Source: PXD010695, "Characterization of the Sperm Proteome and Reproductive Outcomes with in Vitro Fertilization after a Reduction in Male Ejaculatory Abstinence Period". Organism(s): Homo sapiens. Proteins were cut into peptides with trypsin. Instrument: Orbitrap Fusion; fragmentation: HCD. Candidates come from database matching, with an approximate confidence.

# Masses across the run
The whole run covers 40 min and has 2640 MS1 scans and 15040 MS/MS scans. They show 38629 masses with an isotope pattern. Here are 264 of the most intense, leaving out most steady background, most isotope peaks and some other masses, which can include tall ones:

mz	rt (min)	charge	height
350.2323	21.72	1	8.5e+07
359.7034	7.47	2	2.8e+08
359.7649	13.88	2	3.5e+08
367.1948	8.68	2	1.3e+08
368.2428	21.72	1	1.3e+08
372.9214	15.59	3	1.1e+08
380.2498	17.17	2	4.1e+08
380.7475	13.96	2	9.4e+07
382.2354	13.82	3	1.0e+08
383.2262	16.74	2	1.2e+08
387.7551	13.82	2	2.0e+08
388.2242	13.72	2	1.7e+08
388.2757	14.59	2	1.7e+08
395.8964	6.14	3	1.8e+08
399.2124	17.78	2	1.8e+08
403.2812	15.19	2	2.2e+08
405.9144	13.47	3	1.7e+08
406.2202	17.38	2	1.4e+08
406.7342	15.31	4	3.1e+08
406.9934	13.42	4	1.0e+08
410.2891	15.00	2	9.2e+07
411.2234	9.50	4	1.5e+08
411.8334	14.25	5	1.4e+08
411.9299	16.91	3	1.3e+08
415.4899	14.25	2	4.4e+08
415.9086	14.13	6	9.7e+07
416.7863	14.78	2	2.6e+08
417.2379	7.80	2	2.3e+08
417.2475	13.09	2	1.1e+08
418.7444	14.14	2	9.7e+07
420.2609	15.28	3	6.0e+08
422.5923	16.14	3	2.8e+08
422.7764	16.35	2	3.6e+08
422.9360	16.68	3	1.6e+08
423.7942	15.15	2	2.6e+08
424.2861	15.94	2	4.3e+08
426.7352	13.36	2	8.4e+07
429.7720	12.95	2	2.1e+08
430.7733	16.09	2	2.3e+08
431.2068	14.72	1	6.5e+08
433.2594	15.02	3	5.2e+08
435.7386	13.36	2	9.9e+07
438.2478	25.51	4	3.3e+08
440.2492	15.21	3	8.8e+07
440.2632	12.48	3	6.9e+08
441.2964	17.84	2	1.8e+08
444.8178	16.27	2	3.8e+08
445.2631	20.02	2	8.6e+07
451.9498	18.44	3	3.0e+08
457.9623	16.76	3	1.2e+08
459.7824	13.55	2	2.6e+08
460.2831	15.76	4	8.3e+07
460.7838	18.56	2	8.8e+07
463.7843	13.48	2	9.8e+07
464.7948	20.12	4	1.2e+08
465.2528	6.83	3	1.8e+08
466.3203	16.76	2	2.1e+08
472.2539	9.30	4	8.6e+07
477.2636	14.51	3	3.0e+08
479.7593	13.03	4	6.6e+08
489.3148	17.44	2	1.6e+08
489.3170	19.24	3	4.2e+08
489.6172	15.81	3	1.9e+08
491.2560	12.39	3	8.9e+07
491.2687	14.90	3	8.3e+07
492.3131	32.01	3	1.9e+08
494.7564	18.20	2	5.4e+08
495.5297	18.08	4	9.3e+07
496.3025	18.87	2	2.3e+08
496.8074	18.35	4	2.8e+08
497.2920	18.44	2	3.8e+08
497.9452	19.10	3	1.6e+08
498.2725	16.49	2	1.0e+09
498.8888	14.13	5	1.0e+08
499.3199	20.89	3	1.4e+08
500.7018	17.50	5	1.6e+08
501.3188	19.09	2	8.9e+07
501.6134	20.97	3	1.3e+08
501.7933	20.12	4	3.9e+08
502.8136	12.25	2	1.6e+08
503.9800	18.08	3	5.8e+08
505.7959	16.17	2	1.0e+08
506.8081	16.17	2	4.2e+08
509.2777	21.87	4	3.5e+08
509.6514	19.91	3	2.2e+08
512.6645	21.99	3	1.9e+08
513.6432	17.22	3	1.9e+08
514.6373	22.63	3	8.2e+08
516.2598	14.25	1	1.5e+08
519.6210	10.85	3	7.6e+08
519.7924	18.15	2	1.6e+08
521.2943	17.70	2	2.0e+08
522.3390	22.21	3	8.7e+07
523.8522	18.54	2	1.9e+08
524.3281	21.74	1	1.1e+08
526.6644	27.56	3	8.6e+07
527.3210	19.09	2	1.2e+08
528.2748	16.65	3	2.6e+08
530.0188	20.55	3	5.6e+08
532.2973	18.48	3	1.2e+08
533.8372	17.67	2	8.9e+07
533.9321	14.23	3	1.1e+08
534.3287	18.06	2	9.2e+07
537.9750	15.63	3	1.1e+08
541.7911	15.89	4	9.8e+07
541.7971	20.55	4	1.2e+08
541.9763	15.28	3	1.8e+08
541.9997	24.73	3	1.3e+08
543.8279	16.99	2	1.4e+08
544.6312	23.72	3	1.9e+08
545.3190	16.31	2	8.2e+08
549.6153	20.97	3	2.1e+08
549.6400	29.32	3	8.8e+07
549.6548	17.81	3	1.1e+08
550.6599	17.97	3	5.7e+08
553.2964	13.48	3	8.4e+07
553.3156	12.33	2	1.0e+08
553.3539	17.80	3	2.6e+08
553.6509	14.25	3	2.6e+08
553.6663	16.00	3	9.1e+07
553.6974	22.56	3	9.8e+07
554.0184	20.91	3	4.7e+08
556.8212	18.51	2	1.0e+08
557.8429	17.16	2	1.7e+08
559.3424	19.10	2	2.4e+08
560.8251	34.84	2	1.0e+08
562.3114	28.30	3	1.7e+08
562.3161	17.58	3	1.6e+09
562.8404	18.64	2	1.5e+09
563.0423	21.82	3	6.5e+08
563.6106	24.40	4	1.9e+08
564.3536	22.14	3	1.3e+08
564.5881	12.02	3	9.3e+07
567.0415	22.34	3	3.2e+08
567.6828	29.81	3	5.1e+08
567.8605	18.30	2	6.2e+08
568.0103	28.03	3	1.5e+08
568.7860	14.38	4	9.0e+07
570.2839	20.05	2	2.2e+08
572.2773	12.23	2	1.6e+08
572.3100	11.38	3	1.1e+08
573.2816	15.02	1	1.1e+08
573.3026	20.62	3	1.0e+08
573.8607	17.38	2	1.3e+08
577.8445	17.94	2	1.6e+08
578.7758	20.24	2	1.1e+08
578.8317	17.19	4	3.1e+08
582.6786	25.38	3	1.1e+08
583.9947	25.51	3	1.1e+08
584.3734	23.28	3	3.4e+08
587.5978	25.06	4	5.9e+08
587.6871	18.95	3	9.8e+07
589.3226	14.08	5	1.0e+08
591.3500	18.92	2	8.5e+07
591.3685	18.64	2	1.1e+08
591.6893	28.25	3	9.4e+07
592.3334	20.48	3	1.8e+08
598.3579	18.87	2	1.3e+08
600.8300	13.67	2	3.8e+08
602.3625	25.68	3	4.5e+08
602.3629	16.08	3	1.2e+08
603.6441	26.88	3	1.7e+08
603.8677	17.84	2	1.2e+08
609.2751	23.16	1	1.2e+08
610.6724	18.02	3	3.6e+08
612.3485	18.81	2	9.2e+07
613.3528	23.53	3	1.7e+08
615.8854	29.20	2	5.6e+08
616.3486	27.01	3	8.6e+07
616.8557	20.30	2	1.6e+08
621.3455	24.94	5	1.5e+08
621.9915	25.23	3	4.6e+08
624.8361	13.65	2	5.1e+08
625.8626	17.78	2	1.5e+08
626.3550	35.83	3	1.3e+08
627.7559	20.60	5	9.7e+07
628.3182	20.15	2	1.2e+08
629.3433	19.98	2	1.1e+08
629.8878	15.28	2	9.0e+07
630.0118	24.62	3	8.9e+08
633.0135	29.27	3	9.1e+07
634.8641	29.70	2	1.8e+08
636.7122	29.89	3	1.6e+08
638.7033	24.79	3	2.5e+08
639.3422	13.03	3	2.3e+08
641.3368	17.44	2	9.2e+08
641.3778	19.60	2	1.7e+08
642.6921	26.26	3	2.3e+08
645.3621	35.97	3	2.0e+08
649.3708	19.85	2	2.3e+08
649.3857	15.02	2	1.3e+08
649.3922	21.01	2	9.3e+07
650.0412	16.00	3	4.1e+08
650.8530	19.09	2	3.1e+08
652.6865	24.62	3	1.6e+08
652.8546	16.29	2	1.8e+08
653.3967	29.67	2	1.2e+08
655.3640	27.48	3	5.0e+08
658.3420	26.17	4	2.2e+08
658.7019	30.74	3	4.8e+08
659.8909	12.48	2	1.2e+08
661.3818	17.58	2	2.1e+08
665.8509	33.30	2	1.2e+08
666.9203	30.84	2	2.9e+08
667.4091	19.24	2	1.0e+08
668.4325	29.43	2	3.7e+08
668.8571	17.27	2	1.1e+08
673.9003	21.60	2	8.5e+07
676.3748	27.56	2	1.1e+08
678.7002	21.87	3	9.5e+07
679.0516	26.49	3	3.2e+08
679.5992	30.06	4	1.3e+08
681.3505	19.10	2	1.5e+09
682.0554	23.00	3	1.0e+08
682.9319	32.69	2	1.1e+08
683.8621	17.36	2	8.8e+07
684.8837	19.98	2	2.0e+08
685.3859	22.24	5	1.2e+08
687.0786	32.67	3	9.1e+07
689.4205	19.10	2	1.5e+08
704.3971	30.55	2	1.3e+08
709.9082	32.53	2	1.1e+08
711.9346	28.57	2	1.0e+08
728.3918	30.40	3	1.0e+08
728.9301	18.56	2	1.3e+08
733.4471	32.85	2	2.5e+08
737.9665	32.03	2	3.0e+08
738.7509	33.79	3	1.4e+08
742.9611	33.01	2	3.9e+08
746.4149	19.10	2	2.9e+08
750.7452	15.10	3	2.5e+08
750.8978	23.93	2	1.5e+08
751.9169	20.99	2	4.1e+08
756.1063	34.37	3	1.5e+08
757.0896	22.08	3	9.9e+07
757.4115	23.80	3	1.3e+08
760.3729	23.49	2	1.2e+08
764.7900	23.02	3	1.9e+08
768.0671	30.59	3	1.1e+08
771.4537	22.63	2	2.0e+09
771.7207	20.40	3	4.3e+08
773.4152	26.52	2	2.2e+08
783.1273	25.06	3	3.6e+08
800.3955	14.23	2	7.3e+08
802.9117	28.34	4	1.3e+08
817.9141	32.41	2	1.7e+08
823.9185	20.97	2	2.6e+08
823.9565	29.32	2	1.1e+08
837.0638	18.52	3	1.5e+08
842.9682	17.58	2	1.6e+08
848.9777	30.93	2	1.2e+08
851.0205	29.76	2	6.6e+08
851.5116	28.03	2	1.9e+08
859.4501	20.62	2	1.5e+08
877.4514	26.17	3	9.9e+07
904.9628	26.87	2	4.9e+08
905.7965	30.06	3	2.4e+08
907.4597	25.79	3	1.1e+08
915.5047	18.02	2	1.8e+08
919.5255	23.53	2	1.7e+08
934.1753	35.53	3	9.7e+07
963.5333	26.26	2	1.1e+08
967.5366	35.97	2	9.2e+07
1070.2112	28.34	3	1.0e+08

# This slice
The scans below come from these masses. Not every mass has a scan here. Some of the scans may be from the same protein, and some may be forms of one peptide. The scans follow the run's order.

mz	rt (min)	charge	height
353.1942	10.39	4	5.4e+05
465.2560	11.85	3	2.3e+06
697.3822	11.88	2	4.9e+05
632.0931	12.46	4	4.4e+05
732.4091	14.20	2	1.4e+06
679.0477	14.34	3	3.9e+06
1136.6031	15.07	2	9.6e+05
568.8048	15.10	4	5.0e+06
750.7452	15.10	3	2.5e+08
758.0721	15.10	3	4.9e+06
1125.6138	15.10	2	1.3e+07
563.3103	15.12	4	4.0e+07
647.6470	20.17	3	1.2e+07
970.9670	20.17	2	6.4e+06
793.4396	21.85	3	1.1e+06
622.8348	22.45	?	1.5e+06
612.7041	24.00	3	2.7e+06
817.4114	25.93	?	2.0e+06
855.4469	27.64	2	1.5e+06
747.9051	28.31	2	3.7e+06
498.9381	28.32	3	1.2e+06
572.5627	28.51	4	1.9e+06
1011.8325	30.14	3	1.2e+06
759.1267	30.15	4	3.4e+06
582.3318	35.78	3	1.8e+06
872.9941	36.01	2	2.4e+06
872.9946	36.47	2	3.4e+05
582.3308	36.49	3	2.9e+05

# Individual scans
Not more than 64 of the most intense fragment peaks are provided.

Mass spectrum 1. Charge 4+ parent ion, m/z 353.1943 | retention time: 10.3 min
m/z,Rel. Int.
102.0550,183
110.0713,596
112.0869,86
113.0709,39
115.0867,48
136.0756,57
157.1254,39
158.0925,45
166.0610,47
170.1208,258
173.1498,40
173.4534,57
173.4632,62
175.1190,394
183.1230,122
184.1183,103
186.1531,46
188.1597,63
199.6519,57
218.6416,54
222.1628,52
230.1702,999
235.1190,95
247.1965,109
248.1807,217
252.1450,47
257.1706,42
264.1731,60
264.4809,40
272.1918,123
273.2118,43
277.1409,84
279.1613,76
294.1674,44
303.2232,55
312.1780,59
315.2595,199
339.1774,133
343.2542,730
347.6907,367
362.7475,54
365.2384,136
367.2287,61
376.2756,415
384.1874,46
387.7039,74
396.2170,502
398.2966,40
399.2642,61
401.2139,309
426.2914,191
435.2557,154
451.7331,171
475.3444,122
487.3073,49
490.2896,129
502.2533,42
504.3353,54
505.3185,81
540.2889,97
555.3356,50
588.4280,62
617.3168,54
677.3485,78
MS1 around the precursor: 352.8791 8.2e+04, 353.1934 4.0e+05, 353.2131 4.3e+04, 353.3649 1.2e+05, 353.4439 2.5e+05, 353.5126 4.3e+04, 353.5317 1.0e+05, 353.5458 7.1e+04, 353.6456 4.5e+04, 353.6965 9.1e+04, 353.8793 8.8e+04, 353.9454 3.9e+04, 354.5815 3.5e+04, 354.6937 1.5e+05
Fragment assignments:
mz,ion
230.1702,intact tag
343.2542,b1
110.0713,immonium H
396.2170,y6^2
175.1190,y1
347.6907,y5^2
401.2139,y3
315.2595,a1
426.2914,b2-CH4SO
102.0550,immonium E
451.7331,y7-H2O^2
339.1774,y5-NH3^2
490.2896,b2
540.2889,y4-NH3
235.1190,PH internal
112.0869,immonium R-NH3
677.3485,y5-NH3
279.1613,y4^2
387.7039,y6-NH3^2
617.3168,PHRPE internal
555.3356,b3-CH4SO
384.1874,y3-NH3
158.0925,y1-NH3
294.1674,HR internal
264.4809,y6^3
ID: [+229.1629]-LM[+15.9949]EPHRPER [near certain, 99%]
From: Protein phosphatase 1F (PPM1F, P49593)

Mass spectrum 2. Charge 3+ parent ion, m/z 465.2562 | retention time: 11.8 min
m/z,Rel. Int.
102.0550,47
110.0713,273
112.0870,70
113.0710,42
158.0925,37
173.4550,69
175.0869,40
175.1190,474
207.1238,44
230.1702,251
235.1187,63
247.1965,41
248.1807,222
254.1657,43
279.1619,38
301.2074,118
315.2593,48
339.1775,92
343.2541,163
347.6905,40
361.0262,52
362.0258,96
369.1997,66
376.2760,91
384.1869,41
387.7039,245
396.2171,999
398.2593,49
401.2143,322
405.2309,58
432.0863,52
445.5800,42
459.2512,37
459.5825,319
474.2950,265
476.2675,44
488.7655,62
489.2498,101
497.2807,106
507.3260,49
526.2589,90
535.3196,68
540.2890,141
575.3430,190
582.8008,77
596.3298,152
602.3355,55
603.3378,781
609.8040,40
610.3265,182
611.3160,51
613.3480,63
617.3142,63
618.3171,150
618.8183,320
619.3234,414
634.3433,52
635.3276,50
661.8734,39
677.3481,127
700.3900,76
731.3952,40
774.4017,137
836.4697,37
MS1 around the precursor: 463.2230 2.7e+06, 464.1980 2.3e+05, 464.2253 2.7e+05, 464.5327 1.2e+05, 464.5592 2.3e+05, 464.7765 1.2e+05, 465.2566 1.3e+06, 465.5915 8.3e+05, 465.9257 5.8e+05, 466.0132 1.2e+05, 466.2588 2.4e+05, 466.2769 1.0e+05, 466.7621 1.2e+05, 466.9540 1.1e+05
Against scan 1, the neutral mass is about 16.00 Da lighter. Recurring here: scan 1's b1, y1, y3, y4^2, y5^2 and y6^2. Shifted by that mass: that scan's b2 to 474.2950.
Fragment assignments:
mz,ion
396.2171,y6^2
603.3378,b3
175.1190,y1
401.2143,y3
459.5825,precursor-NH3^3
110.0713,immonium H
474.2950,b2
230.1702,intact tag
387.7039,y6-NH3^2
575.3430,a3
610.3265,b8^2
343.2541,b1
540.2890,y4-NH3
774.4017,y6-NH3
677.3481,y5-NH3
497.2807,b6^2
339.1775,y5-NH3^2
526.2589,y8^2
700.3900,b4
112.0870,immonium R-NH3
235.1187,PH internal
617.3142,PHRPE internal
488.7655,b6-NH3^2
315.2593,a1
102.0550,immonium E
207.1238,PH-CO internal
384.1869,y3-NH3
347.6905,y5^2
279.1619,y4^2
459.2512,precursor-H2O^3
158.0925,y1-NH3
ID: [+229.1629]-LMEPHRPER [near certain, 99%]
From: Protein phosphatase 1F (PPM1F, P49593)

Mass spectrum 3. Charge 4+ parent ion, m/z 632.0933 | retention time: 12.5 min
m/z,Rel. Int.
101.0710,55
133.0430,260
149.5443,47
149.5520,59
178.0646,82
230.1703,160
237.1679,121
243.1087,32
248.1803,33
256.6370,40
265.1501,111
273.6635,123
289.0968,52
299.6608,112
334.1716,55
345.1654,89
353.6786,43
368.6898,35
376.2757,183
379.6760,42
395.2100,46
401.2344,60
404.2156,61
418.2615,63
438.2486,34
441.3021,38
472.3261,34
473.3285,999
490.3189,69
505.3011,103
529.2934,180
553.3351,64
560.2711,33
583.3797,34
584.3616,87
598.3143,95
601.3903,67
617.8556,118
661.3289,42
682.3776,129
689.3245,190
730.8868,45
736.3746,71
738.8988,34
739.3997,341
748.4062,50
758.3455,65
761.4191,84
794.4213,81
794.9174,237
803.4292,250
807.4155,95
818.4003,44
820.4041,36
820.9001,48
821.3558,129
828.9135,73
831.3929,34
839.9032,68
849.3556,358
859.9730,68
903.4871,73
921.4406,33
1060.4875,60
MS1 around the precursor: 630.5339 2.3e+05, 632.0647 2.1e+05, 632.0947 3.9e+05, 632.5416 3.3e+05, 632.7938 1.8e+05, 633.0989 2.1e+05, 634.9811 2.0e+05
Fragment assignments:
mz,ion
739.3997,y8^2
803.4292,y9^2
794.9174,y9-NH3^2
376.2757,y1
230.1703,intact tag
682.3776,y7^2
617.8556,y6^2
505.3011,b2
794.4213,y9-H2O^2
903.4871,y11^2
490.3189,y2
859.9730,y10^2
553.3351,y5^2
404.2156,b5^2
101.0710,immonium Q
748.4062,y4
395.2100,b5-H2O^2
730.8868,y8-NH3^2
441.3021,b2-CH4SO
ID: M[+15.9949]K[+229.1629]TNSLQNEEK[+229.1629]EENK[+229.1629] [near certain, 99%]
From: Sperm surface protein Sp17 (SPA17, Q15506)

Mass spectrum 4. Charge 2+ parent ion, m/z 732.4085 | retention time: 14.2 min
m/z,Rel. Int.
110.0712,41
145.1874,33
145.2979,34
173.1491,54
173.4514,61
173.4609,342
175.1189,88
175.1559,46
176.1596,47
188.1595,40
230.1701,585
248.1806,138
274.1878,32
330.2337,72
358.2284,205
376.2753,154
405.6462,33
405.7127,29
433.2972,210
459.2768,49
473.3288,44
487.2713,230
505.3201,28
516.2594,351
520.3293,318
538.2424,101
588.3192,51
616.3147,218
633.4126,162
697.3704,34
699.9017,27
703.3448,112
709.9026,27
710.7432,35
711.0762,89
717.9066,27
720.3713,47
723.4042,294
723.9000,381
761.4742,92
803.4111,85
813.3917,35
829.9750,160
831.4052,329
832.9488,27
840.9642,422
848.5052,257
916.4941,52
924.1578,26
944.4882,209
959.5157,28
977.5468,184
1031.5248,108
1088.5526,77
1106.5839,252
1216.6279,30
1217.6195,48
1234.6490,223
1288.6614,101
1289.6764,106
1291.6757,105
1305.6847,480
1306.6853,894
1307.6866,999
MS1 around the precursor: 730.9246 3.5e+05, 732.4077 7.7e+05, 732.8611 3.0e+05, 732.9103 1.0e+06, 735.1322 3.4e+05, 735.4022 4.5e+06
Fragment assignments:
mz,ion
230.1701,intact tag
723.9000,precursor-NH3^2
831.4052,b5
520.3293,y3
723.4042,precursor-H2O^2
848.5052,y6
1106.5839,y8
487.2713,b2
616.3147,b3
433.2972,y2
944.4882,b6
358.2284,b1
977.5468,y7
633.4126,y4
376.2753,y1
703.3448,b4
1031.5248,b7
761.4742,y5
803.4111,a5
330.2337,a1
916.4941,a6
588.3192,a3
459.2768,a2
813.3917,b5-H2O
ID: [+229.1629]-QEESQISGK[+229.1629] [near certain, 99%]
From: Sperm surface protein Sp17 (SPA17, Q15506)

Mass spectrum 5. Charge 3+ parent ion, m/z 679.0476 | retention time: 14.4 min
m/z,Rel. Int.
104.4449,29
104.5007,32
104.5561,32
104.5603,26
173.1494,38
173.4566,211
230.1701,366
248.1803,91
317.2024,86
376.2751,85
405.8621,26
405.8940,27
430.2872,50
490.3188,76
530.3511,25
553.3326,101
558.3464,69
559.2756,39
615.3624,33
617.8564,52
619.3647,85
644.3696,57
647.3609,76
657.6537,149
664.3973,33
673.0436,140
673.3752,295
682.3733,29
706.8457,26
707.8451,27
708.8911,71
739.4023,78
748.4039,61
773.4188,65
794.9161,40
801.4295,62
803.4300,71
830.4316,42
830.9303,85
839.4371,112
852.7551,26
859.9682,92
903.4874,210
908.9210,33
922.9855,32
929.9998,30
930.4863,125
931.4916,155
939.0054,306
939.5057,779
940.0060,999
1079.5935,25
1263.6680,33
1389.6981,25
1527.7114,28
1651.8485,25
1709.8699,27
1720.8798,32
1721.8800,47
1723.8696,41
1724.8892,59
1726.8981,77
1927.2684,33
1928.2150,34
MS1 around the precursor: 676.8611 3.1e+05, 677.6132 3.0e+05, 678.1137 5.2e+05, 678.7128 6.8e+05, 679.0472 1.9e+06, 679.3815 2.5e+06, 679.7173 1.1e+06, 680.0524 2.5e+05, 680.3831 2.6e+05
Relative to scan 3, this peptide measures about 490.22 Da lighter. The peaks in common include that scan's y2, y4, y5^2, y6^2, y7^2, y8^2, y9^2 and y10^2.
Fragment assignments:
mz,ion
230.1701,intact tag
673.3752,precursor-NH3^3
673.0436,precursor-H2O^3
930.4863,b6
553.3326,y5^2
859.9682,y10^2
317.2024,b1
376.2751,y1
619.3647,y3
739.4023,y8^2
490.3188,y2
803.4300,y9^2
708.8911,b8^2
558.3464,b3
773.4188,b9^2
801.4295,b5
748.4039,y4
644.3696,b7^2
617.8564,y6^2
430.2872,b2
830.4316,b10^2
794.9161,y9-NH3^2
682.3733,y7^2
530.3511,a3
ID: [+229.1629]-SLQNEEK[+229.1629]EENK[+229.1629] [near certain, 99%]
From: Sperm surface protein Sp17 (SPA17, Q15506)

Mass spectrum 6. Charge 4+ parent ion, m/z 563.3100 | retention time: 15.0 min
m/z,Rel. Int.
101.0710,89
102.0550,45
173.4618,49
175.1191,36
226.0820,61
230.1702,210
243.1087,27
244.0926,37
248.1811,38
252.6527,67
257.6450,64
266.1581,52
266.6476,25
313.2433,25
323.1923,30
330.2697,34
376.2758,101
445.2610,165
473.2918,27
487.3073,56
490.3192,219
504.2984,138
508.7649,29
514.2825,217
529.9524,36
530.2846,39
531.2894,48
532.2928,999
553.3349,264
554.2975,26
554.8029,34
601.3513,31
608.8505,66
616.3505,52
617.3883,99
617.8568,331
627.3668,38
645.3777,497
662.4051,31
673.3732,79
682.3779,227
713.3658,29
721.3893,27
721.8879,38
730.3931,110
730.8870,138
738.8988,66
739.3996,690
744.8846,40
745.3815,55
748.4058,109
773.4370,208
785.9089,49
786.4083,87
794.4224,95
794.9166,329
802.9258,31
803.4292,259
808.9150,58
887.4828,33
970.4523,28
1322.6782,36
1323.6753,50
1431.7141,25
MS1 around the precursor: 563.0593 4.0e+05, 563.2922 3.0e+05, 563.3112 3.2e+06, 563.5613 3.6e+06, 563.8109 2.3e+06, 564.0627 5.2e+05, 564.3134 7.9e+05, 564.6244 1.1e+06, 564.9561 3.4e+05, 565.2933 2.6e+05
Relative to scan 5, this peptide measures about 215.09 Da heavier. The peaks in common include that scan's y1, y2, y4, y5^2, y6^2, y7^2, y8^2 and y9^2. Moved by the same mass: scan 5's b1 to 532.2928 (b3 here), b2 to 645.3777 (b4 here), b3 to 773.4370 (b5 here).
Fragment assignments:
mz,ion
532.2928,b3
739.3996,y8^2
645.3777,b4
617.8568,y6^2
794.9166,y9-NH3^2
553.3349,y5^2
803.4292,y9^2
682.3779,y7^2
490.3192,y2
514.2825,b3-H2O
230.1702,intact tag
773.4370,b5
445.2610,b2
730.8870,y8-NH3^2
504.2984,a3
730.3931,y4-H2O
748.4058,y4
376.2758,y1
794.4224,y9-H2O^2
101.0710,immonium Q
673.3732,y7-H2O^2
608.8505,y6-H2O^2
226.0820,NE-H2O internal
487.3073,EK[+229.1629] internal
616.3505,EEK[+229.1629] internal
102.0550,immonium E
627.3668,b4-H2O
244.0926,NE internal
887.4828,b6
601.3513,y3-H2O
473.2918,y2-NH3
243.1087,QN internal
ID: [+229.1629]-TNSLQNEEK[+229.1629]EENK[+229.1629] [near certain, 99%]
From: Sperm surface protein Sp17 (SPA17, Q15506)

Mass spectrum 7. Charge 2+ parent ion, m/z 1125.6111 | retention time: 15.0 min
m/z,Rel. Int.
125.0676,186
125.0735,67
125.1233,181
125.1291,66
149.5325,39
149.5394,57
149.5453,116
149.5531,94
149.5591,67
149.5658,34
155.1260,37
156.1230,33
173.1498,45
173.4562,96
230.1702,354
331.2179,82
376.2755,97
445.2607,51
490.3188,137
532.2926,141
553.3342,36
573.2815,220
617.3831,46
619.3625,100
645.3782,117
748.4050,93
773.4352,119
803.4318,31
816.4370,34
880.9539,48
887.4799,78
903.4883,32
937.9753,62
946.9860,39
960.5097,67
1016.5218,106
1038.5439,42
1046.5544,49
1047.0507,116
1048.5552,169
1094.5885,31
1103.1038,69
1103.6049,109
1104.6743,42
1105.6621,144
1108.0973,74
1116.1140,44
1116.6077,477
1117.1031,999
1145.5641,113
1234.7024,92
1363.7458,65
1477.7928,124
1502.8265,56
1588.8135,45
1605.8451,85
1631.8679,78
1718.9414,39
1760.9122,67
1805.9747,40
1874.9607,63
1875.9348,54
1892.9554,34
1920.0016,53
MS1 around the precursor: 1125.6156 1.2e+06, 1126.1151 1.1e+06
The same neutral mass as scan 6, in a different charge state and at about the same time. Shared peaks include scan 6's b3, b4, b5, b6, y1, y2, y4 and y9^2.
Fragment assignments:
mz,ion
1117.1031,precursor-NH3^2
1116.6077,precursor-H2O^2
230.1702,intact tag
1105.6621,y5
532.2926,b3
490.3188,y2
1477.7928,y8
773.4352,b5
645.3782,b4
1145.5641,b8
1016.5218,b7
619.3625,y3
376.2755,y1
748.4050,y4
1234.7024,y6
1605.8451,y9
331.2179,b1
1631.8679,b10
887.4799,b6
960.5097,y12^2
1760.9122,b11
1363.7458,y7
1874.9607,b12
937.9753,b12^2
1502.8265,b9
1920.0016,y12
445.2607,b2
880.9539,b11^2
617.3831,a4
1588.8135,y9-NH3
1805.9747,y11
1718.9414,y10
816.4370,b10^2
903.4883,y11^2
803.4318,y9^2
ID: [+229.1629]-TNSLQNEEK[+229.1629]EENK[+229.1629] [near certain, 99%]
From: Sperm surface protein Sp17 (SPA17, Q15506)

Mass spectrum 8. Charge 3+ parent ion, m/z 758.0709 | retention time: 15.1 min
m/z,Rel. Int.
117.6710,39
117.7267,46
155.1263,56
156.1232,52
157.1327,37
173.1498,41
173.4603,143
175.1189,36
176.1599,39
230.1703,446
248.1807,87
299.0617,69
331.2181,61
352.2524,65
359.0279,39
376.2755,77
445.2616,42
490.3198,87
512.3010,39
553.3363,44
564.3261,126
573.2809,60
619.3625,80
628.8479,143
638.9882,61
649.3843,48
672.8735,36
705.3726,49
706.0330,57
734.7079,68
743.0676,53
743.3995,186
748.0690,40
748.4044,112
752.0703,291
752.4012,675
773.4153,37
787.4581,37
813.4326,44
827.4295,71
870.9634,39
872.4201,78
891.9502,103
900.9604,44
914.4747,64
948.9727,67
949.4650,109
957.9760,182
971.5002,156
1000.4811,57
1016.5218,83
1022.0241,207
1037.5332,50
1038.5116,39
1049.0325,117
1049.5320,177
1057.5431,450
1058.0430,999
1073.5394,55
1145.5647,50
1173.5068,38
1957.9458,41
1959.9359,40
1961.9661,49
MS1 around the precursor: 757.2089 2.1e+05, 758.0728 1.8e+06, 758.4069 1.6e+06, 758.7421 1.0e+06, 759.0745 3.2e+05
Against scan 6, the neutral mass is about 21.98 Da heavier. Recurring here: scan 6's b2, y1, y2, y4 and y5^2. Shifted by that mass, divided by the ion's charge: that scan's y6^2 to 628.8479.
Fragment assignments:
mz,ion
752.4012,precursor-NH3^3
230.1703,intact tag
752.0703,precursor-H2O^3
971.5002,y12^2
628.8479,y6^2
748.4044,y4
891.9502,b11^2
490.3198,y2
1016.5218,b7
619.3625,y3
376.2755,y1
827.4295,b10^2
948.9727,b12^2
914.4747,y11^2
331.2181,b1
553.3363,y5^2
445.2616,b2
870.9634,y10^2
ID: [+229.1629]-TNSLQNEEK[+229.1629]EENK[+229.1629] and a sodium ion in place of a proton (+21.982 Da), position not fixed by the fragments [very likely, 90%]
From: Sperm surface protein Sp17 (SPA17, Q15506)

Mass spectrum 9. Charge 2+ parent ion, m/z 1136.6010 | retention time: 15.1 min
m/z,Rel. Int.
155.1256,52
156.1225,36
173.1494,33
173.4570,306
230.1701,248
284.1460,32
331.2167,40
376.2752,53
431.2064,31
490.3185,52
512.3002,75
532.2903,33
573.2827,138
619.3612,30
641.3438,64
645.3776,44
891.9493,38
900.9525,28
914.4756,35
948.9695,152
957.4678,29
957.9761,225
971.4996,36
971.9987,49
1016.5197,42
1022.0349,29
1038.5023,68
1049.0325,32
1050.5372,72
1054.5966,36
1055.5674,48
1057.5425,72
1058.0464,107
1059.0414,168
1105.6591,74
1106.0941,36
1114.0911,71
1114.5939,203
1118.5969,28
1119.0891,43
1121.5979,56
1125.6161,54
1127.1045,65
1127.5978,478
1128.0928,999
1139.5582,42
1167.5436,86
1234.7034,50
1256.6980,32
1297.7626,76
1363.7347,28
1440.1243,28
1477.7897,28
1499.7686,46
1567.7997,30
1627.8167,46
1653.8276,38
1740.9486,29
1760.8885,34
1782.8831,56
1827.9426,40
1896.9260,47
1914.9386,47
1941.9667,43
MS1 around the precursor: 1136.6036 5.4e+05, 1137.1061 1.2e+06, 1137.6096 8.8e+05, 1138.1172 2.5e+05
Same neutral mass as scan 8, at another charge and at about the same time. A modification may sit on another residue here, which would move the fragments between the two sites. The peaks in common include scan 8's b1, b11^2, b12^2, y1, y2, y3, y11^2 and y12^2.
Fragment assignments:
mz,ion
1128.0928,precursor-NH3^2
1127.5978,precursor-H2O^2
230.1701,intact tag
948.9695,b12^2
1167.5436,b8
1105.6591,y5
1038.5023,b7
1782.8831,b11
376.2752,y1
490.3185,y2
1234.7034,y6
971.9987,y12^2 iso1
1896.9260,b12
1499.7686,y8
1627.8167,y9
645.3776,b4
1827.9426,y11
331.2167,b1
891.9493,b11^2
1653.8276,b10
971.4996,y12^2
914.4756,y11^2
532.2903,b3
619.3612,y3
ID: [+229.1629]-TNSLQNEEK[+229.1629]EENK[+229.1629] and a sodium ion in place of a proton (+21.982 Da), position not fixed by the fragments [very likely, 90%]
From: Sperm surface protein Sp17 (SPA17, Q15506)

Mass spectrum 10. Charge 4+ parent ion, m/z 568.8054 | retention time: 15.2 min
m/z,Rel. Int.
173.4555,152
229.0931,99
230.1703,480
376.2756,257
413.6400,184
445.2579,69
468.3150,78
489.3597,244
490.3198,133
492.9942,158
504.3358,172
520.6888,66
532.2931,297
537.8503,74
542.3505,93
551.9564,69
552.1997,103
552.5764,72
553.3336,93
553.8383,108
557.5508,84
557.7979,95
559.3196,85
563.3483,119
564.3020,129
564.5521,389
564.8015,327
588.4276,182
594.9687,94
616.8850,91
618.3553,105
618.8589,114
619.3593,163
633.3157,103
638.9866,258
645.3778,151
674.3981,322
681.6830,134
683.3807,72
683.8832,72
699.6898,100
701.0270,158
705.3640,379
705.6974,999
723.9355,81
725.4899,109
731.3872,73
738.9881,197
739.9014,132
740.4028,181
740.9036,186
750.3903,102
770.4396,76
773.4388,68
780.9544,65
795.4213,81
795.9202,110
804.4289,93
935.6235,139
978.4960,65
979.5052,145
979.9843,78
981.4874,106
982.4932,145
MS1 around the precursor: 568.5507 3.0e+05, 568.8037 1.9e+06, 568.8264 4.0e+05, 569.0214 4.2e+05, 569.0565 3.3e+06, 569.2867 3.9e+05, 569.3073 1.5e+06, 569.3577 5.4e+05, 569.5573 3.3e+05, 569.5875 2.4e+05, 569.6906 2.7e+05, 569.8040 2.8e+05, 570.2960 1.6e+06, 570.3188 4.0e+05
The same neutral mass as scan 8, in a different charge state and at about the same time. A modification may sit on another residue here, which would move the fragments between the two sites. The peaks in common include scan 8's b2, y1, y2, y3 and y5^2.
Fragment assignments:
mz,ion
230.1703,intact tag
564.5521,precursor-NH3^4
564.8015,precursor-NH3^4 iso1
532.2931,b3
376.2756,y1
619.3593,y3
645.3778,b4
490.3198,y2
564.3020,precursor-H2O^4
553.8383,y5^2 iso1
750.3903,y8^2
553.3336,y5^2
445.2579,b2
773.4388,b5
ID: [+229.1629]-TNSLQNEEK[+229.1629]EENK[+229.1629] + a sodium ion in place of a proton (+21.982 Da) (site open) [very likely, 90%]
From: Sperm surface protein Sp17 (SPA17, Q15506)

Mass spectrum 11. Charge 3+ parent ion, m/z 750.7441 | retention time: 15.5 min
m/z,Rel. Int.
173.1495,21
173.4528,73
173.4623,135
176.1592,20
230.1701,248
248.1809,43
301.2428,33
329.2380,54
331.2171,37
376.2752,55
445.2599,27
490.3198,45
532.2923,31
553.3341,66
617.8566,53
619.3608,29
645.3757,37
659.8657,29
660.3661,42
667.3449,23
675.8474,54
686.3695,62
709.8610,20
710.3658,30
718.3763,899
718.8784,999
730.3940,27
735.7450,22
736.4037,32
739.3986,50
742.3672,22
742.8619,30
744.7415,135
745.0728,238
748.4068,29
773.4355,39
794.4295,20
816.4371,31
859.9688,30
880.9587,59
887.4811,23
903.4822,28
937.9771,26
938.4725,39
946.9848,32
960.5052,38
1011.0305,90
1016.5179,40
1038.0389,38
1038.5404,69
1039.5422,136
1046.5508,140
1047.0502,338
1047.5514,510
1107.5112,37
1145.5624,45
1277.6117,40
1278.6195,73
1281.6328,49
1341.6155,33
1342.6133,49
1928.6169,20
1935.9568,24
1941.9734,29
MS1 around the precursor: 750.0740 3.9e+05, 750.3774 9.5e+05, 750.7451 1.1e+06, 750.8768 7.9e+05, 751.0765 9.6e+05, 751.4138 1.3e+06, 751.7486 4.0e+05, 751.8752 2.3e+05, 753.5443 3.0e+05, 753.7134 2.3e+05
Same neutral mass as scan 6, at another charge and at about the same time. The peaks in common include scan 6's b5, b6, y1, y2, y4, y5^2, y6^2 and y8^2.
Fragment assignments:
mz,ion
230.1701,intact tag
745.0728,precursor-NH3^3
744.7415,precursor-H2O^3
553.3341,y5^2
880.9587,b11^2
376.2752,y1
617.8566,y6^2
739.3986,y8^2
490.3198,y2
1145.5624,b8
1016.5179,b7
938.4725,b12^2 iso1
773.4355,b5
960.5052,y12^2
645.3757,b4
331.2171,b1
816.4371,b10^2
532.2923,b3
859.9688,y10^2
748.4068,y4
619.3608,y3
903.4822,y11^2
730.3940,y4-H2O
445.2599,b2
937.9771,b12^2
887.4811,b6
794.4295,y9-H2O^2
ID: [+229.1629]-TNSLQNEEK[+229.1629]EENK[+229.1629] [near certain, 99%]
From: Sperm surface protein Sp17 (SPA17, Q15506)

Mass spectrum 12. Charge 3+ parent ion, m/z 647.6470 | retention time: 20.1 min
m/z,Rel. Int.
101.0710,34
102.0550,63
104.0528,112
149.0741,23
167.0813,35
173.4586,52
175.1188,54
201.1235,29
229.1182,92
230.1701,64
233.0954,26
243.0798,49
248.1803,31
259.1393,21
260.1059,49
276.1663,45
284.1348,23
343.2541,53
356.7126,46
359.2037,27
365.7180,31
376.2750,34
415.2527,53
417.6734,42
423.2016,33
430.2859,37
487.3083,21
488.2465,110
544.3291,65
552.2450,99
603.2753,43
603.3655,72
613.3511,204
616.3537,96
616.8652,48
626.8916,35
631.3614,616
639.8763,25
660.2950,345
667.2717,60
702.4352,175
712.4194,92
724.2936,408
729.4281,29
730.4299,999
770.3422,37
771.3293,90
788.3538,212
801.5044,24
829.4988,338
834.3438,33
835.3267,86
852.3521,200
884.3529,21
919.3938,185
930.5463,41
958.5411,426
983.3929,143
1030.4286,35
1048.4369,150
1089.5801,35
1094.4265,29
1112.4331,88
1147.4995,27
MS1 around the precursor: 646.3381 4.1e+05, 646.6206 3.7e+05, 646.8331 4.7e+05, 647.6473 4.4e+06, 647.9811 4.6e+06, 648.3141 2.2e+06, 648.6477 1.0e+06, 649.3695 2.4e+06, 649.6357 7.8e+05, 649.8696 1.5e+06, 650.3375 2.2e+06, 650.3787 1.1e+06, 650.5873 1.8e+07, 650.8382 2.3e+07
Fragment assignments:
mz,ion
730.4299,b6
631.3614,b5
958.5411,b8
724.2936,y6
660.2950,y6-CH4SO
829.4988,b7
788.3538,y7-CH4SO
613.3511,b5-H2O
852.3521,y7
919.3938,y8-CH4SO
702.4352,a6
1048.4369,y9-CH4SO
983.3929,y8
104.0528,immonium M
488.2465,y4-CH4SO
552.2450,y4
229.1182,VE internal
712.4194,b6-H2O
1112.4331,y9
835.3267,y7-NH3
603.3655,a5
544.3291,b4
230.1701,intact tag
102.0550,immonium E
667.2717,y5
175.1188,y1
343.2541,b1
260.1059,MQ internal
276.1663,y2
603.2753,y5-CH4SO
417.6734,y7-H2O^2
930.5463,a8
430.2859,b2
1089.5801,b9
101.0710,immonium Q
834.3438,y7-H2O
423.2016,y3
1094.4265,y9-H2O
201.1235,VE-CO internal
359.2037,y3-CH4SO
1147.4995,y10-CH4SO
801.5044,a7
259.1393,y2-NH3
487.3083,b3
ID: [+229.1629]-ISGGSVVEMQGDEM[+15.9949]TR [near certain, 99%]
From: Isocitrate dehydrogenase [NADP] cytoplasmic (IDH1, O75874)

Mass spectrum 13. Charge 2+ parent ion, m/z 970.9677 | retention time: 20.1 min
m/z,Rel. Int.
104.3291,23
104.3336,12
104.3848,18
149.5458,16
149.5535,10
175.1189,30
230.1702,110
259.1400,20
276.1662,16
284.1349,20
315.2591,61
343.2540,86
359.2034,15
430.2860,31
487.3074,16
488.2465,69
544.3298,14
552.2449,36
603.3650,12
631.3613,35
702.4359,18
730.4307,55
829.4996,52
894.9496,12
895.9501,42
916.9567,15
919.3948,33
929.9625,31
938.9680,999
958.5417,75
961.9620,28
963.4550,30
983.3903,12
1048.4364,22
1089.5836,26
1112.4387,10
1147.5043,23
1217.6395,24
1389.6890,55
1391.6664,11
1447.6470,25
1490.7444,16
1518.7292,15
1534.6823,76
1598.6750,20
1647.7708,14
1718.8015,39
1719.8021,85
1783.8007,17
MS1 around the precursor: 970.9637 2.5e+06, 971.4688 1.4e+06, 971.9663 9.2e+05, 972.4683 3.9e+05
Same neutral mass as scan 12, in a different charge state and at about the same time. Recurring here: scan 12's b7, b8, b9, y1, y2, y4, y8 and y9.
Fragment assignments:
mz,ion
938.9680,precursor-CH4SO^2
230.1702,intact tag
343.2540,b1
1534.6823,y15-CH4SO
958.5417,b8
488.2465,y4-CH4SO
315.2591,a1
730.4307,b6
1389.6890,b12
829.4996,b7
552.2449,y4
631.3613,b5
919.3948,y8-CH4SO
430.2860,b2
175.1189,y1
961.9620,precursor-H2O^2
1089.5836,b9
1447.6470,y14-CH4SO
1217.6395,b10
1147.5043,y10-CH4SO
1048.4364,y9-CH4SO
1598.6750,y15
259.1400,y2-NH3
702.4359,a6
487.3074,b3
276.1662,y2
1490.7444,a13
1518.7292,b13
359.2034,y3-CH4SO
544.3298,b4
983.3903,y8
603.3650,a5
1112.4387,y9
ID: [+229.1629]-ISGGSVVEMQGDEM[+15.9949]TR [near certain, 99%]
From: Isocitrate dehydrogenase [NADP] cytoplasmic (IDH1, O75874)

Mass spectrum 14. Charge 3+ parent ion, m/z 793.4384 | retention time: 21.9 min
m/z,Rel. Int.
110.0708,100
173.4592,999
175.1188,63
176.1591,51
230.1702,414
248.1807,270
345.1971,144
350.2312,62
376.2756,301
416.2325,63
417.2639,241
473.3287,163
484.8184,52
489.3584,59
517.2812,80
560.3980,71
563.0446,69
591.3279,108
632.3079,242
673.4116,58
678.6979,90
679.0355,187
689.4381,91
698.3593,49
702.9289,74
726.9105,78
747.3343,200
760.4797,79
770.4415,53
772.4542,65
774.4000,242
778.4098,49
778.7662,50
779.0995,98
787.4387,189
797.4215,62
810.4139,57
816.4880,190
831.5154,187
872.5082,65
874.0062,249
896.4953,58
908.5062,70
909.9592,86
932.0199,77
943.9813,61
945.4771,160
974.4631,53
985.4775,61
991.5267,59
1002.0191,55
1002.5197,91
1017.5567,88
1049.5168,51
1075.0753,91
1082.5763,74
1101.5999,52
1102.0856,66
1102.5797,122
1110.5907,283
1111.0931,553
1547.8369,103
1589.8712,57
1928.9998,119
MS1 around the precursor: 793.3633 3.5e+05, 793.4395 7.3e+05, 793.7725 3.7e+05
Fragment assignments:
mz,ion
230.1702,intact tag
376.2756,y1
874.0062,y12^2
774.4000,b10^2
632.3079,b4
747.3343,b5
816.4880,y11^2
787.4387,precursor-H2O^3
831.5154,y6
945.4771,b14^2
345.1971,b1
1002.5197,b15^2 iso1
689.4381,y4
1017.5567,y15^2
909.9592,b13^2
517.2812,b3
760.4797,y5
702.9289,y9^2
560.3980,y3
416.2325,b2
489.3584,y2
673.4116,VTK[+229.1629]D internal
1002.0191,b15^2
974.4631,b7
ID: [+229.1629]-DATN[+0.9840]DQVTK[+229.1629]DAAEAIK[+229.1629] [near certain, 99%]
From: Isocitrate dehydrogenase [NADP] cytoplasmic (IDH1, O75874)

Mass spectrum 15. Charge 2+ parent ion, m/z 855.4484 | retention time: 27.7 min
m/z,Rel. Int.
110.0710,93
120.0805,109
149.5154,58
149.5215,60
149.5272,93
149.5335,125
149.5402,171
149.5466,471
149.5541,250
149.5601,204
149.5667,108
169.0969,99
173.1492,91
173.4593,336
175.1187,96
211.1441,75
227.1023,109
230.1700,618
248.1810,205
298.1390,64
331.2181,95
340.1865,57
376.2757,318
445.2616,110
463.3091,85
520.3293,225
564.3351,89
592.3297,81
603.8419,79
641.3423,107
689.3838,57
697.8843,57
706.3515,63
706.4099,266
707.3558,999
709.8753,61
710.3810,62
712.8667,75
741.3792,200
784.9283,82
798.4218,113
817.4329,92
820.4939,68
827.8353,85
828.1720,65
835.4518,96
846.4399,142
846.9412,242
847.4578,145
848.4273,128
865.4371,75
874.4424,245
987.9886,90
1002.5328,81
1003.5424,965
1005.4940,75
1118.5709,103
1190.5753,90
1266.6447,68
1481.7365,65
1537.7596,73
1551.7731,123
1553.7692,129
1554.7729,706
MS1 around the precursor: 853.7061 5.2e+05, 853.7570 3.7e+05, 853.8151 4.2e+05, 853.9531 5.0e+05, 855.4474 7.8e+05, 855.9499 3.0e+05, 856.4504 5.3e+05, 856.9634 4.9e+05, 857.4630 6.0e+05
Fragment assignments:
mz,ion
707.3558,b4
1003.5424,y7
230.1700,intact tag
376.2757,y1
706.4099,y4
846.9412,precursor-NH3^2
520.3293,y3
846.4399,precursor-H2O^2
445.2616,b2
120.0805,immonium F
1118.5709,y8
835.4518,y5
331.2181,b1
1190.5753,b8
564.3351,a3
463.3091,y2
592.3297,b3
298.1390,PAE internal
689.3838,y4-NH3
ID: [+229.1629]-TNFDPAEWGSK[+229.1629] [near certain, 99%]
From: Sperm surface protein Sp17 (SPA17, Q15506)

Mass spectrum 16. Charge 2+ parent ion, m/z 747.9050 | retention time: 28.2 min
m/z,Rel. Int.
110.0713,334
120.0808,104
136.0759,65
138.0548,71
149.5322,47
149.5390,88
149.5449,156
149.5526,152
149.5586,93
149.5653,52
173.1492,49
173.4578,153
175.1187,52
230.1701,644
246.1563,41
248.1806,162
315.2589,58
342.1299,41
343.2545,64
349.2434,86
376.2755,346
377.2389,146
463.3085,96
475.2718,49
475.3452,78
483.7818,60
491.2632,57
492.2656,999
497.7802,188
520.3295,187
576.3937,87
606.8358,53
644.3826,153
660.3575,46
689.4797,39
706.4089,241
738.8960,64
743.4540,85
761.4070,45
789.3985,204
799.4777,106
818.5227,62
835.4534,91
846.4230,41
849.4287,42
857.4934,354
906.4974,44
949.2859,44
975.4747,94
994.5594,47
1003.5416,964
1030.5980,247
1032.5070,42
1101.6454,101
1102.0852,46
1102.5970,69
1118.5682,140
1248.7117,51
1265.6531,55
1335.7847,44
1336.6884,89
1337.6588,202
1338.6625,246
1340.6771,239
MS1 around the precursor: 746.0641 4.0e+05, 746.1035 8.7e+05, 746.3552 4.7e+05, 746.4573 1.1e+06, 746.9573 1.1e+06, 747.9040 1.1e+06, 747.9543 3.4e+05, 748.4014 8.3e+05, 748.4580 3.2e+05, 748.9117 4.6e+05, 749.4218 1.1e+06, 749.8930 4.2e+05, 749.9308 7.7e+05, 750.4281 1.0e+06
Compared with scan 15, this peptide measures about 215.09 Da lighter. Recurring here: scan 15's y1, y2, y3, y4, y5, y7 and y8. Shifted by that mass: that scan's b3 to 377.2389 (b1 here), b4 to 492.2656 (b2 here), b8 to 975.4747 (b6 here).
Fragment assignments:
mz,ion
492.2656,b2
1003.5416,y7
230.1701,intact tag
376.2755,y1
706.4089,y4
789.3985,b5
520.3295,y3
377.2389,b1
1118.5682,y8
120.0808,immonium F
463.3085,y2
975.4747,b6
835.4534,y5
349.2434,a1
738.8960,precursor-H2O^2
660.3575,b4
761.4070,a5
906.4974,y6
1032.5070,b7
ID: [+229.1629]-FDPAEWGSK[+229.1629] [near certain, 99%]
From: Sperm surface protein Sp17 (SPA17, Q15506)

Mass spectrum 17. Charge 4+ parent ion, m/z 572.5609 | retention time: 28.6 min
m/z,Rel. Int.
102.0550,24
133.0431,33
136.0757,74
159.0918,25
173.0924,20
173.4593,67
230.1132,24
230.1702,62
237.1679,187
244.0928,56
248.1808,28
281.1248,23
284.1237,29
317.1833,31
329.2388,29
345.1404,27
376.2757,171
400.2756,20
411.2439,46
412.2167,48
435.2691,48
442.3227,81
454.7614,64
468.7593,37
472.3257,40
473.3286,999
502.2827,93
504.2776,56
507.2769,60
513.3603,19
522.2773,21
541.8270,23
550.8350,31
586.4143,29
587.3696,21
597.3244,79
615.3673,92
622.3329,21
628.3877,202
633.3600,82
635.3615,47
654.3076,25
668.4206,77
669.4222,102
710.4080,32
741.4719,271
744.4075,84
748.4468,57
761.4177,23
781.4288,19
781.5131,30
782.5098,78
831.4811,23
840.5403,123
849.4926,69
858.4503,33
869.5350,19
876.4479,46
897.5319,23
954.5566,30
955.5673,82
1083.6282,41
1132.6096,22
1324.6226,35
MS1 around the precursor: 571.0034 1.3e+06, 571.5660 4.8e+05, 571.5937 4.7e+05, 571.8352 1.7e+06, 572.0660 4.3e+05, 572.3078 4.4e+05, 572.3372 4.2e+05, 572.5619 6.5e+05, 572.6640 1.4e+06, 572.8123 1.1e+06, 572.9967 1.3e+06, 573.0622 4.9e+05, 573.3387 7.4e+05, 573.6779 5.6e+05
Fragment assignments:
mz,ion
473.3286,y2
237.1679,y2^2
376.2757,y1
502.2827,b3
615.3673,b4
744.4075,b5
136.0757,immonium Y
230.1702,intact tag
1324.6226,b10
858.4503,b6
586.4143,y3
102.0550,immonium E
587.3696,a4
ID: [+229.1629]-ASNLENSTYDLYTIPK[+229.1629] [near certain, 99%]
From: Coatomer subunit alpha (COPA, P53621)
Likely also present: [+229.1629]-AVLDLVDQC[+57.0215]PK[+229.1629] [z=3] - b2 400.2756, b3 513.3603, b4 628.3877, y3 633.3600, b5 741.4719, y4 761.4177, b6 840.5403, y5 876.4479, b7 955.5673, b8 1083.6282

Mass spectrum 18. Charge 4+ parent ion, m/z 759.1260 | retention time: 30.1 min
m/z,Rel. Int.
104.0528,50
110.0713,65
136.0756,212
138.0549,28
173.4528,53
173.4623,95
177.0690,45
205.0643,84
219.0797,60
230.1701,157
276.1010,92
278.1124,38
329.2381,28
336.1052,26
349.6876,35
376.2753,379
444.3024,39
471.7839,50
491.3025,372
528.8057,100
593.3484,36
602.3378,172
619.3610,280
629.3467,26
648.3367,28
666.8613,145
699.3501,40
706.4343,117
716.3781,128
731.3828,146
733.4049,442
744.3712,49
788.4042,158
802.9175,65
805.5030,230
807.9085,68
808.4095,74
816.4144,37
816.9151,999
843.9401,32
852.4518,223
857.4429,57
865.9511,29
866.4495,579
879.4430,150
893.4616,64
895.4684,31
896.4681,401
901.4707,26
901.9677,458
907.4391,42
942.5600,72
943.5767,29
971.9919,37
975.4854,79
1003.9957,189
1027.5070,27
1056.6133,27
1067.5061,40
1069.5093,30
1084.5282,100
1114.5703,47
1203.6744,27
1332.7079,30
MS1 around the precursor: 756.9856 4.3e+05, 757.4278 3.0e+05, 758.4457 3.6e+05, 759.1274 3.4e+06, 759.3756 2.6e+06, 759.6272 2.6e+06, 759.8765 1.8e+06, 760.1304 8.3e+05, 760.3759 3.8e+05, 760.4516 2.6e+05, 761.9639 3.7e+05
Fragment assignments:
mz,ion
816.9151,b13^2
866.4495,b14^2
901.9677,b15^2
733.4049,y4
896.4681,y5
376.2753,y1
491.3025,y2
619.3610,y3
805.5030,b5
136.0756,immonium Y
1003.9957,b17^2
602.3378,b8^2
788.4042,b12^2
230.1701,intact tag
879.4430,y5-NH3
731.3828,b10^2
666.8613,b9^2
716.3781,y4-NH3
706.4343,b4
1084.5282,y7
528.8057,b7^2
276.1010,AM[+15.9949]G internal
205.0643,M[+15.9949]G internal
975.4854,b16^2
808.4095,b13-H2O^2 iso1
942.5600,b6
807.9085,b13-H2O^2
110.0713,immonium H
893.4616,b15-NH3^2
219.0797,AM[+15.9949] internal
857.4429,b14-H2O^2
471.7839,b6^2
104.0528,immonium M
177.0690,M[+15.9949]G-CO internal
1067.5061,y7-NH3
278.1124,YN internal
593.3484,b3
1069.5093,b18^2
1332.7079,b9
329.2381,b1
1027.5070,y6
1203.6744,b8
1056.6133,b7
336.1052,M[+15.9949]GM internal
ID: [+229.1629]-VTYLVHNFEEGGGVAM[+15.9949]GMYNQDK[+229.1629] [near certain, 99%]
From: Isocitrate dehydrogenase [NADP] cytoplasmic (IDH1, O75874)

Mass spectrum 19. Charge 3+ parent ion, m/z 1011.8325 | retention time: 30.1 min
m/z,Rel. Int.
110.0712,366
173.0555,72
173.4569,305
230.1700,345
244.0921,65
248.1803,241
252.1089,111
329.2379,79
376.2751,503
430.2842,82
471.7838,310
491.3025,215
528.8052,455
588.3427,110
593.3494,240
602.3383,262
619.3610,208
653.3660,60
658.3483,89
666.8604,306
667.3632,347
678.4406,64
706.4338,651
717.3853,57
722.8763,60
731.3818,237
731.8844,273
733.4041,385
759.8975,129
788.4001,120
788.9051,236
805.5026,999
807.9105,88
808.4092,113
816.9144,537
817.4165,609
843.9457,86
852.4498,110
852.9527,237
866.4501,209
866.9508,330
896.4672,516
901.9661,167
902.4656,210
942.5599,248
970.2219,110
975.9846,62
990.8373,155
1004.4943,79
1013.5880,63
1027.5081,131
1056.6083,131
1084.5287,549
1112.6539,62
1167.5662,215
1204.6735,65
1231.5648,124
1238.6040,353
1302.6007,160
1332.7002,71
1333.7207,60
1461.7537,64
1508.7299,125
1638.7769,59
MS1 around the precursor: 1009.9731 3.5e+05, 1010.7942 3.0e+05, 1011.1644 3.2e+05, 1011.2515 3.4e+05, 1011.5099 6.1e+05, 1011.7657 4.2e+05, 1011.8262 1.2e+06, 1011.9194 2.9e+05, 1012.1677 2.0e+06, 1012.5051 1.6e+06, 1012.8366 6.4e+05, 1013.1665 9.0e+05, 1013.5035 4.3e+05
Same neutral mass as scan 18, in a different charge state and at about the same time. Recurring here: that scan's b15^2, y1, y2, y3, y4, y5, y6 and y7.
Fragment assignments:
mz,ion
805.5026,b5
706.4338,b4
817.4165,b13^2 iso1
1084.5287,y7
816.9144,b13^2
896.4672,y5
376.2751,y1
528.8052,b7^2
733.4041,y4
110.0712,immonium H
1238.6040,y9-CH4SO
667.3632,b9^2 iso1
230.1700,intact tag
866.9508,b14^2 iso1
471.7838,b6^2
666.8604,b9^2
731.8844,b10^2 iso1
602.3383,b8^2
942.5599,b6
593.3494,b3
731.3818,b10^2
491.3025,y2
1167.5662,y8-CH4SO
902.4656,b15^2 iso1
866.4501,b14^2
619.3610,y3
901.9661,b15^2
1302.6007,y9
1027.5081,y6
1056.6083,b7
759.8975,b11^2
1508.7299,y13-CH4SO
1231.5648,y8
788.4001,b12^2
808.4092,b13-H2O^2 iso1
252.1089,HN internal
658.3483,b9-NH3^2
807.9105,b13-H2O^2
430.2842,b2
329.2379,b1
244.0921,QD internal
1461.7537,b10
678.4406,a4
ID: [+229.1629]-VTYLVHNFEEGGGVAM[+15.9949]GMYNQDK[+229.1629] [near certain, 99%]
From: Isocitrate dehydrogenase [NADP] cytoplasmic (IDH1, O75874)

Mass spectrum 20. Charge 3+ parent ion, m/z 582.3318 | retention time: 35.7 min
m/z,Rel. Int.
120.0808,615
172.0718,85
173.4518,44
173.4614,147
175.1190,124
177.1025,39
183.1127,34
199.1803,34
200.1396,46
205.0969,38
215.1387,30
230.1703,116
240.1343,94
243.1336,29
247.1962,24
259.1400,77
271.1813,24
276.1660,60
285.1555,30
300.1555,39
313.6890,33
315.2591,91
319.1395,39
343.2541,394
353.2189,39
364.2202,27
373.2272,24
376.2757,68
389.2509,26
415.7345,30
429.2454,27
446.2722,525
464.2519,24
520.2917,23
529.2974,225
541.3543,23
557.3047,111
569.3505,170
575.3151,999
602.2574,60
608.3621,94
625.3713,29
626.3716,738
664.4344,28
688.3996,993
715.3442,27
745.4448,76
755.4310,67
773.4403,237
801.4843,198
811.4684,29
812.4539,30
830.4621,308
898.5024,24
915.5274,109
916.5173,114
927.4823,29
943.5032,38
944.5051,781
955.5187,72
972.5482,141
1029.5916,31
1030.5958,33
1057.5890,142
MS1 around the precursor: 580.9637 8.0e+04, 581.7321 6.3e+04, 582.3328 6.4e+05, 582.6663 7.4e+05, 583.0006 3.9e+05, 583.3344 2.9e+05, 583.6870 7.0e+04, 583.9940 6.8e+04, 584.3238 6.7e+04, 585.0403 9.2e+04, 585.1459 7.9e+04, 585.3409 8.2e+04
Fragment assignments:
mz,ion
575.3151,y5
688.3996,y6
944.5051,b7
626.3716,b4
120.0808,immonium F
446.2722,y4
343.2541,b1
830.4621,b6
773.4403,b5
801.4843,y7
569.3505,b3
1057.5890,b8
972.5482,y9
175.1190,y1
230.1703,intact tag
557.3047,y5-H2O
915.5274,y8
608.3621,b4-H2O
315.2591,a1
172.0718,GN internal
259.1400,y2-NH3
745.4448,a5
955.5187,y9-NH3
755.4310,b5-H2O
276.1660,y2
602.2574,PQ[+0.9840]GFGN internal
177.1025,GF-CO internal
319.1395,FGN internal
300.1555,LEG internal
205.0969,GF internal
1030.5958,a8 iso1
1029.5916,a8
285.1555,GNL internal
812.4539,b6-H2O
215.1387,LT internal
243.1336,LE internal
927.4823,b7-NH3
429.2454,y4-NH3
389.2509,y3
898.5024,y8-NH3
541.3543,a3
ID: [+229.1629]-IPQ[+0.9840]GFGNLLEGLTR [near certain, 98%]
From: Sperm surface protein Sp17 (SPA17, Q15506)

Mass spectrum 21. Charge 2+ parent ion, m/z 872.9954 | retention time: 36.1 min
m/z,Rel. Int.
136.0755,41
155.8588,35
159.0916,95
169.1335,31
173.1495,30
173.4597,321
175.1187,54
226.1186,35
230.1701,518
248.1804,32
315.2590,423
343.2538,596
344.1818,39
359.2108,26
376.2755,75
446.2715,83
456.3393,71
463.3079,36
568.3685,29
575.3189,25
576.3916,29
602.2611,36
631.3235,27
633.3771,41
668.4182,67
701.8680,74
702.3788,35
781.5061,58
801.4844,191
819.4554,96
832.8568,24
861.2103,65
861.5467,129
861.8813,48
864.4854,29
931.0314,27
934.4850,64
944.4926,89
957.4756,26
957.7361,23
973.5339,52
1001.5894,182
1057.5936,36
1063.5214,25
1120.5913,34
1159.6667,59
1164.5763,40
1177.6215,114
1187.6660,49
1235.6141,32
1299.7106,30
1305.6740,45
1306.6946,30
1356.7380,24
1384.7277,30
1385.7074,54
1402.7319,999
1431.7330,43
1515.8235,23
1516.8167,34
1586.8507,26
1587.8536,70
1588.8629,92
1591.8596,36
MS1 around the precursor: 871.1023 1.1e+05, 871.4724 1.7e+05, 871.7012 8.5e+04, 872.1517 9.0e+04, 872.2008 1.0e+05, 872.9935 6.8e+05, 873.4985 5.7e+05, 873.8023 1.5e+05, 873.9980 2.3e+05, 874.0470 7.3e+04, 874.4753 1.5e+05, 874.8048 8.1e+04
Same neutral mass as scan 20, at another charge and at about the same time. A modification may sit on another residue here, which would move the fragments between the two sites. Recurring here: scan 20's b1, b7, b8, y1, y4, y5 and y7.
Fragment assignments:
mz,ion
1402.7319,y13
343.2538,b1
230.1701,intact tag
315.2590,a1
801.4844,y7
1177.6215,y11
944.4926,b7
446.2715,y4
701.8680,y13^2
1385.7074,y13-NH3
175.1187,y1
973.5339,y9
1305.6740,y12
1057.5936,b8
226.1186,PQ internal
1120.5913,y10
1299.7106,b10
1384.7277,y13-H2O
568.3685,b3
864.4854,precursor-NH3^2
575.3189,y5
1356.7380,b11
ID: [+229.1629]-IPQGFGN[+0.9840]LLEGLTR [near certain, 98%]
From: Sperm surface protein Sp17 (SPA17, Q15506)

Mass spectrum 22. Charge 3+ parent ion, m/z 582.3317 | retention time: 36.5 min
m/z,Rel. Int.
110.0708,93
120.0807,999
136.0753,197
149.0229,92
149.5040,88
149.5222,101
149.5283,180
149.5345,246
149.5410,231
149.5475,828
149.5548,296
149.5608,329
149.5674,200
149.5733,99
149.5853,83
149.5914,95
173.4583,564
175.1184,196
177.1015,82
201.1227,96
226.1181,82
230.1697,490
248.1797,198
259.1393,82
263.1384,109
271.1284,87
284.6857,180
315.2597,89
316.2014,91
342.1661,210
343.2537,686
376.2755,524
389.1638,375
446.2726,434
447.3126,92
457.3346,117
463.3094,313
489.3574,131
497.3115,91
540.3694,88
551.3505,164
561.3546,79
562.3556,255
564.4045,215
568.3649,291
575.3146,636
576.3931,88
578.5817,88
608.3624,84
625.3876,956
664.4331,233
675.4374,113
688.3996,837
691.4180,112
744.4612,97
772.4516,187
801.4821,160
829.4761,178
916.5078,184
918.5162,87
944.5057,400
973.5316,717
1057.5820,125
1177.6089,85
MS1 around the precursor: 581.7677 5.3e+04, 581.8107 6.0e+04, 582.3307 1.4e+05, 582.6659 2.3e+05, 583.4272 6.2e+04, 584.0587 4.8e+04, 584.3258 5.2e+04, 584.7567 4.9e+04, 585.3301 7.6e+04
The same precursor as scan 20. A modification may sit on another residue here, which would move the fragments between the two sites. Shared peaks include scan 20's b1, b7, b8, y1, y4, y5, y6 and y7.
Fragment assignments:
mz,ion
120.0807,immonium F
625.3876,b4
688.3996,y6
973.5316,y9
343.2537,b1
575.3146,y5
230.1697,intact tag
446.2726,y4
944.5057,b7
568.3649,b3
175.1184,y1
772.4516,b5
916.5078,y8
829.4761,b6
801.4821,y7
1057.5820,b8
744.4612,a5
315.2597,a1
540.3694,a3
1177.6089,y11
608.3624,b4-NH3
259.1393,y2-NH3
226.1181,PQ internal
ID: [+229.1629]-IPQGFGN[+0.9840]LLEGLTR [near certain, 99%]
From: Sperm surface protein Sp17 (SPA17, Q15506)

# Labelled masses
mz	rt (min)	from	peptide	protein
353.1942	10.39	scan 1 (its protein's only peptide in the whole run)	[+229.1629]-LM[+15.9949]EPHRPER	PPM1F (rests on one peptide)
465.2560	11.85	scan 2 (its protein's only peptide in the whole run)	[+229.1629]-LMEPHRPER	PPM1F (rests on one peptide)
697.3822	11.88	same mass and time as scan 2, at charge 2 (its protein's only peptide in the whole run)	[+229.1629]-LMEPHRPER	PPM1F (rests on one peptide)
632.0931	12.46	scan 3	M[+15.9949]K[+229.1629]TNSLQNEEK[+229.1629]EENK[+229.1629]	SPA17
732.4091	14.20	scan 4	[+229.1629]-QEESQISGK[+229.1629]	SPA17
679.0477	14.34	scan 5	[+229.1629]-SLQNEEK[+229.1629]EENK[+229.1629]	SPA17
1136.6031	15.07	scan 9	[+229.1629]-TNSLQNEEK[+229.1629]EENK[+229.1629] with a sodium ion in place of a proton (+21.982 Da) (unlocalised)	SPA17
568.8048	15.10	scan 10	[+229.1629]-TNSLQNEEK[+229.1629]EENK[+229.1629] + a sodium ion in place of a proton (+21.982 Da) (site open)	SPA17
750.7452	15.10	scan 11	[+229.1629]-TNSLQNEEK[+229.1629]EENK[+229.1629]	SPA17
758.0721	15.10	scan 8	[+229.1629]-TNSLQNEEK[+229.1629]EENK[+229.1629] with a sodium ion in place of a proton (+21.982 Da) (unlocalised)	SPA17
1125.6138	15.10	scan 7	[+229.1629]-TNSLQNEEK[+229.1629]EENK[+229.1629]	SPA17
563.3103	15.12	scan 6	[+229.1629]-TNSLQNEEK[+229.1629]EENK[+229.1629]	SPA17
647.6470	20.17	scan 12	[+229.1629]-ISGGSVVEMQGDEM[+15.9949]TR	IDH1
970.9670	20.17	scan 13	[+229.1629]-ISGGSVVEMQGDEM[+15.9949]TR	IDH1
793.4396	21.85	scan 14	[+229.1629]-DATN[+0.9840]DQVTK[+229.1629]DAAEAIK[+229.1629]	IDH1
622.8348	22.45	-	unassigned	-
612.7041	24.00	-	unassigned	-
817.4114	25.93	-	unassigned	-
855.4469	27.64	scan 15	[+229.1629]-TNFDPAEWGSK[+229.1629]	SPA17
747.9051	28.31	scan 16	[+229.1629]-FDPAEWGSK[+229.1629]	SPA17
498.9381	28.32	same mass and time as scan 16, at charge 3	[+229.1629]-FDPAEWGSK[+229.1629]	SPA17
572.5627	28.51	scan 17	[+229.1629]-ASNLENSTYDLYTIPK[+229.1629]	COPA
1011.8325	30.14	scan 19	[+229.1629]-VTYLVHNFEEGGGVAM[+15.9949]GMYNQDK[+229.1629]	IDH1
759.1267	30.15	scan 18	[+229.1629]-VTYLVHNFEEGGGVAM[+15.9949]GMYNQDK[+229.1629]	IDH1
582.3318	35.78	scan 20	[+229.1629]-IPQ[+0.9840]GFGNLLEGLTR	SPA17
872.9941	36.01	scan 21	[+229.1629]-IPQGFGN[+0.9840]LLEGLTR	SPA17
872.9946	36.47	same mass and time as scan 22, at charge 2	[+229.1629]-IPQGFGN[+0.9840]LLEGLTR	SPA17
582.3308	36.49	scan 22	[+229.1629]-IPQGFGN[+0.9840]LLEGLTR	SPA17

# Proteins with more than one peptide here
- Scans 3, 4, 5, 6, 7, 8, 9, 10, 11, 15, 16, 20, 21 and 22: 7 peptides of Sperm surface protein Sp17 (SPA17, Q15506). These scans cover residues 12-25, 53-63, 87-95 and 137-151 of its 151 residues.
- Scans 12, 13, 14, 18 and 19: 3 peptides of Isocitrate dehydrogenase [NADP] cytoplasmic (IDH1, O75874). These scans cover residues 5-20, 50-65 and 165-187 of its 414 residues.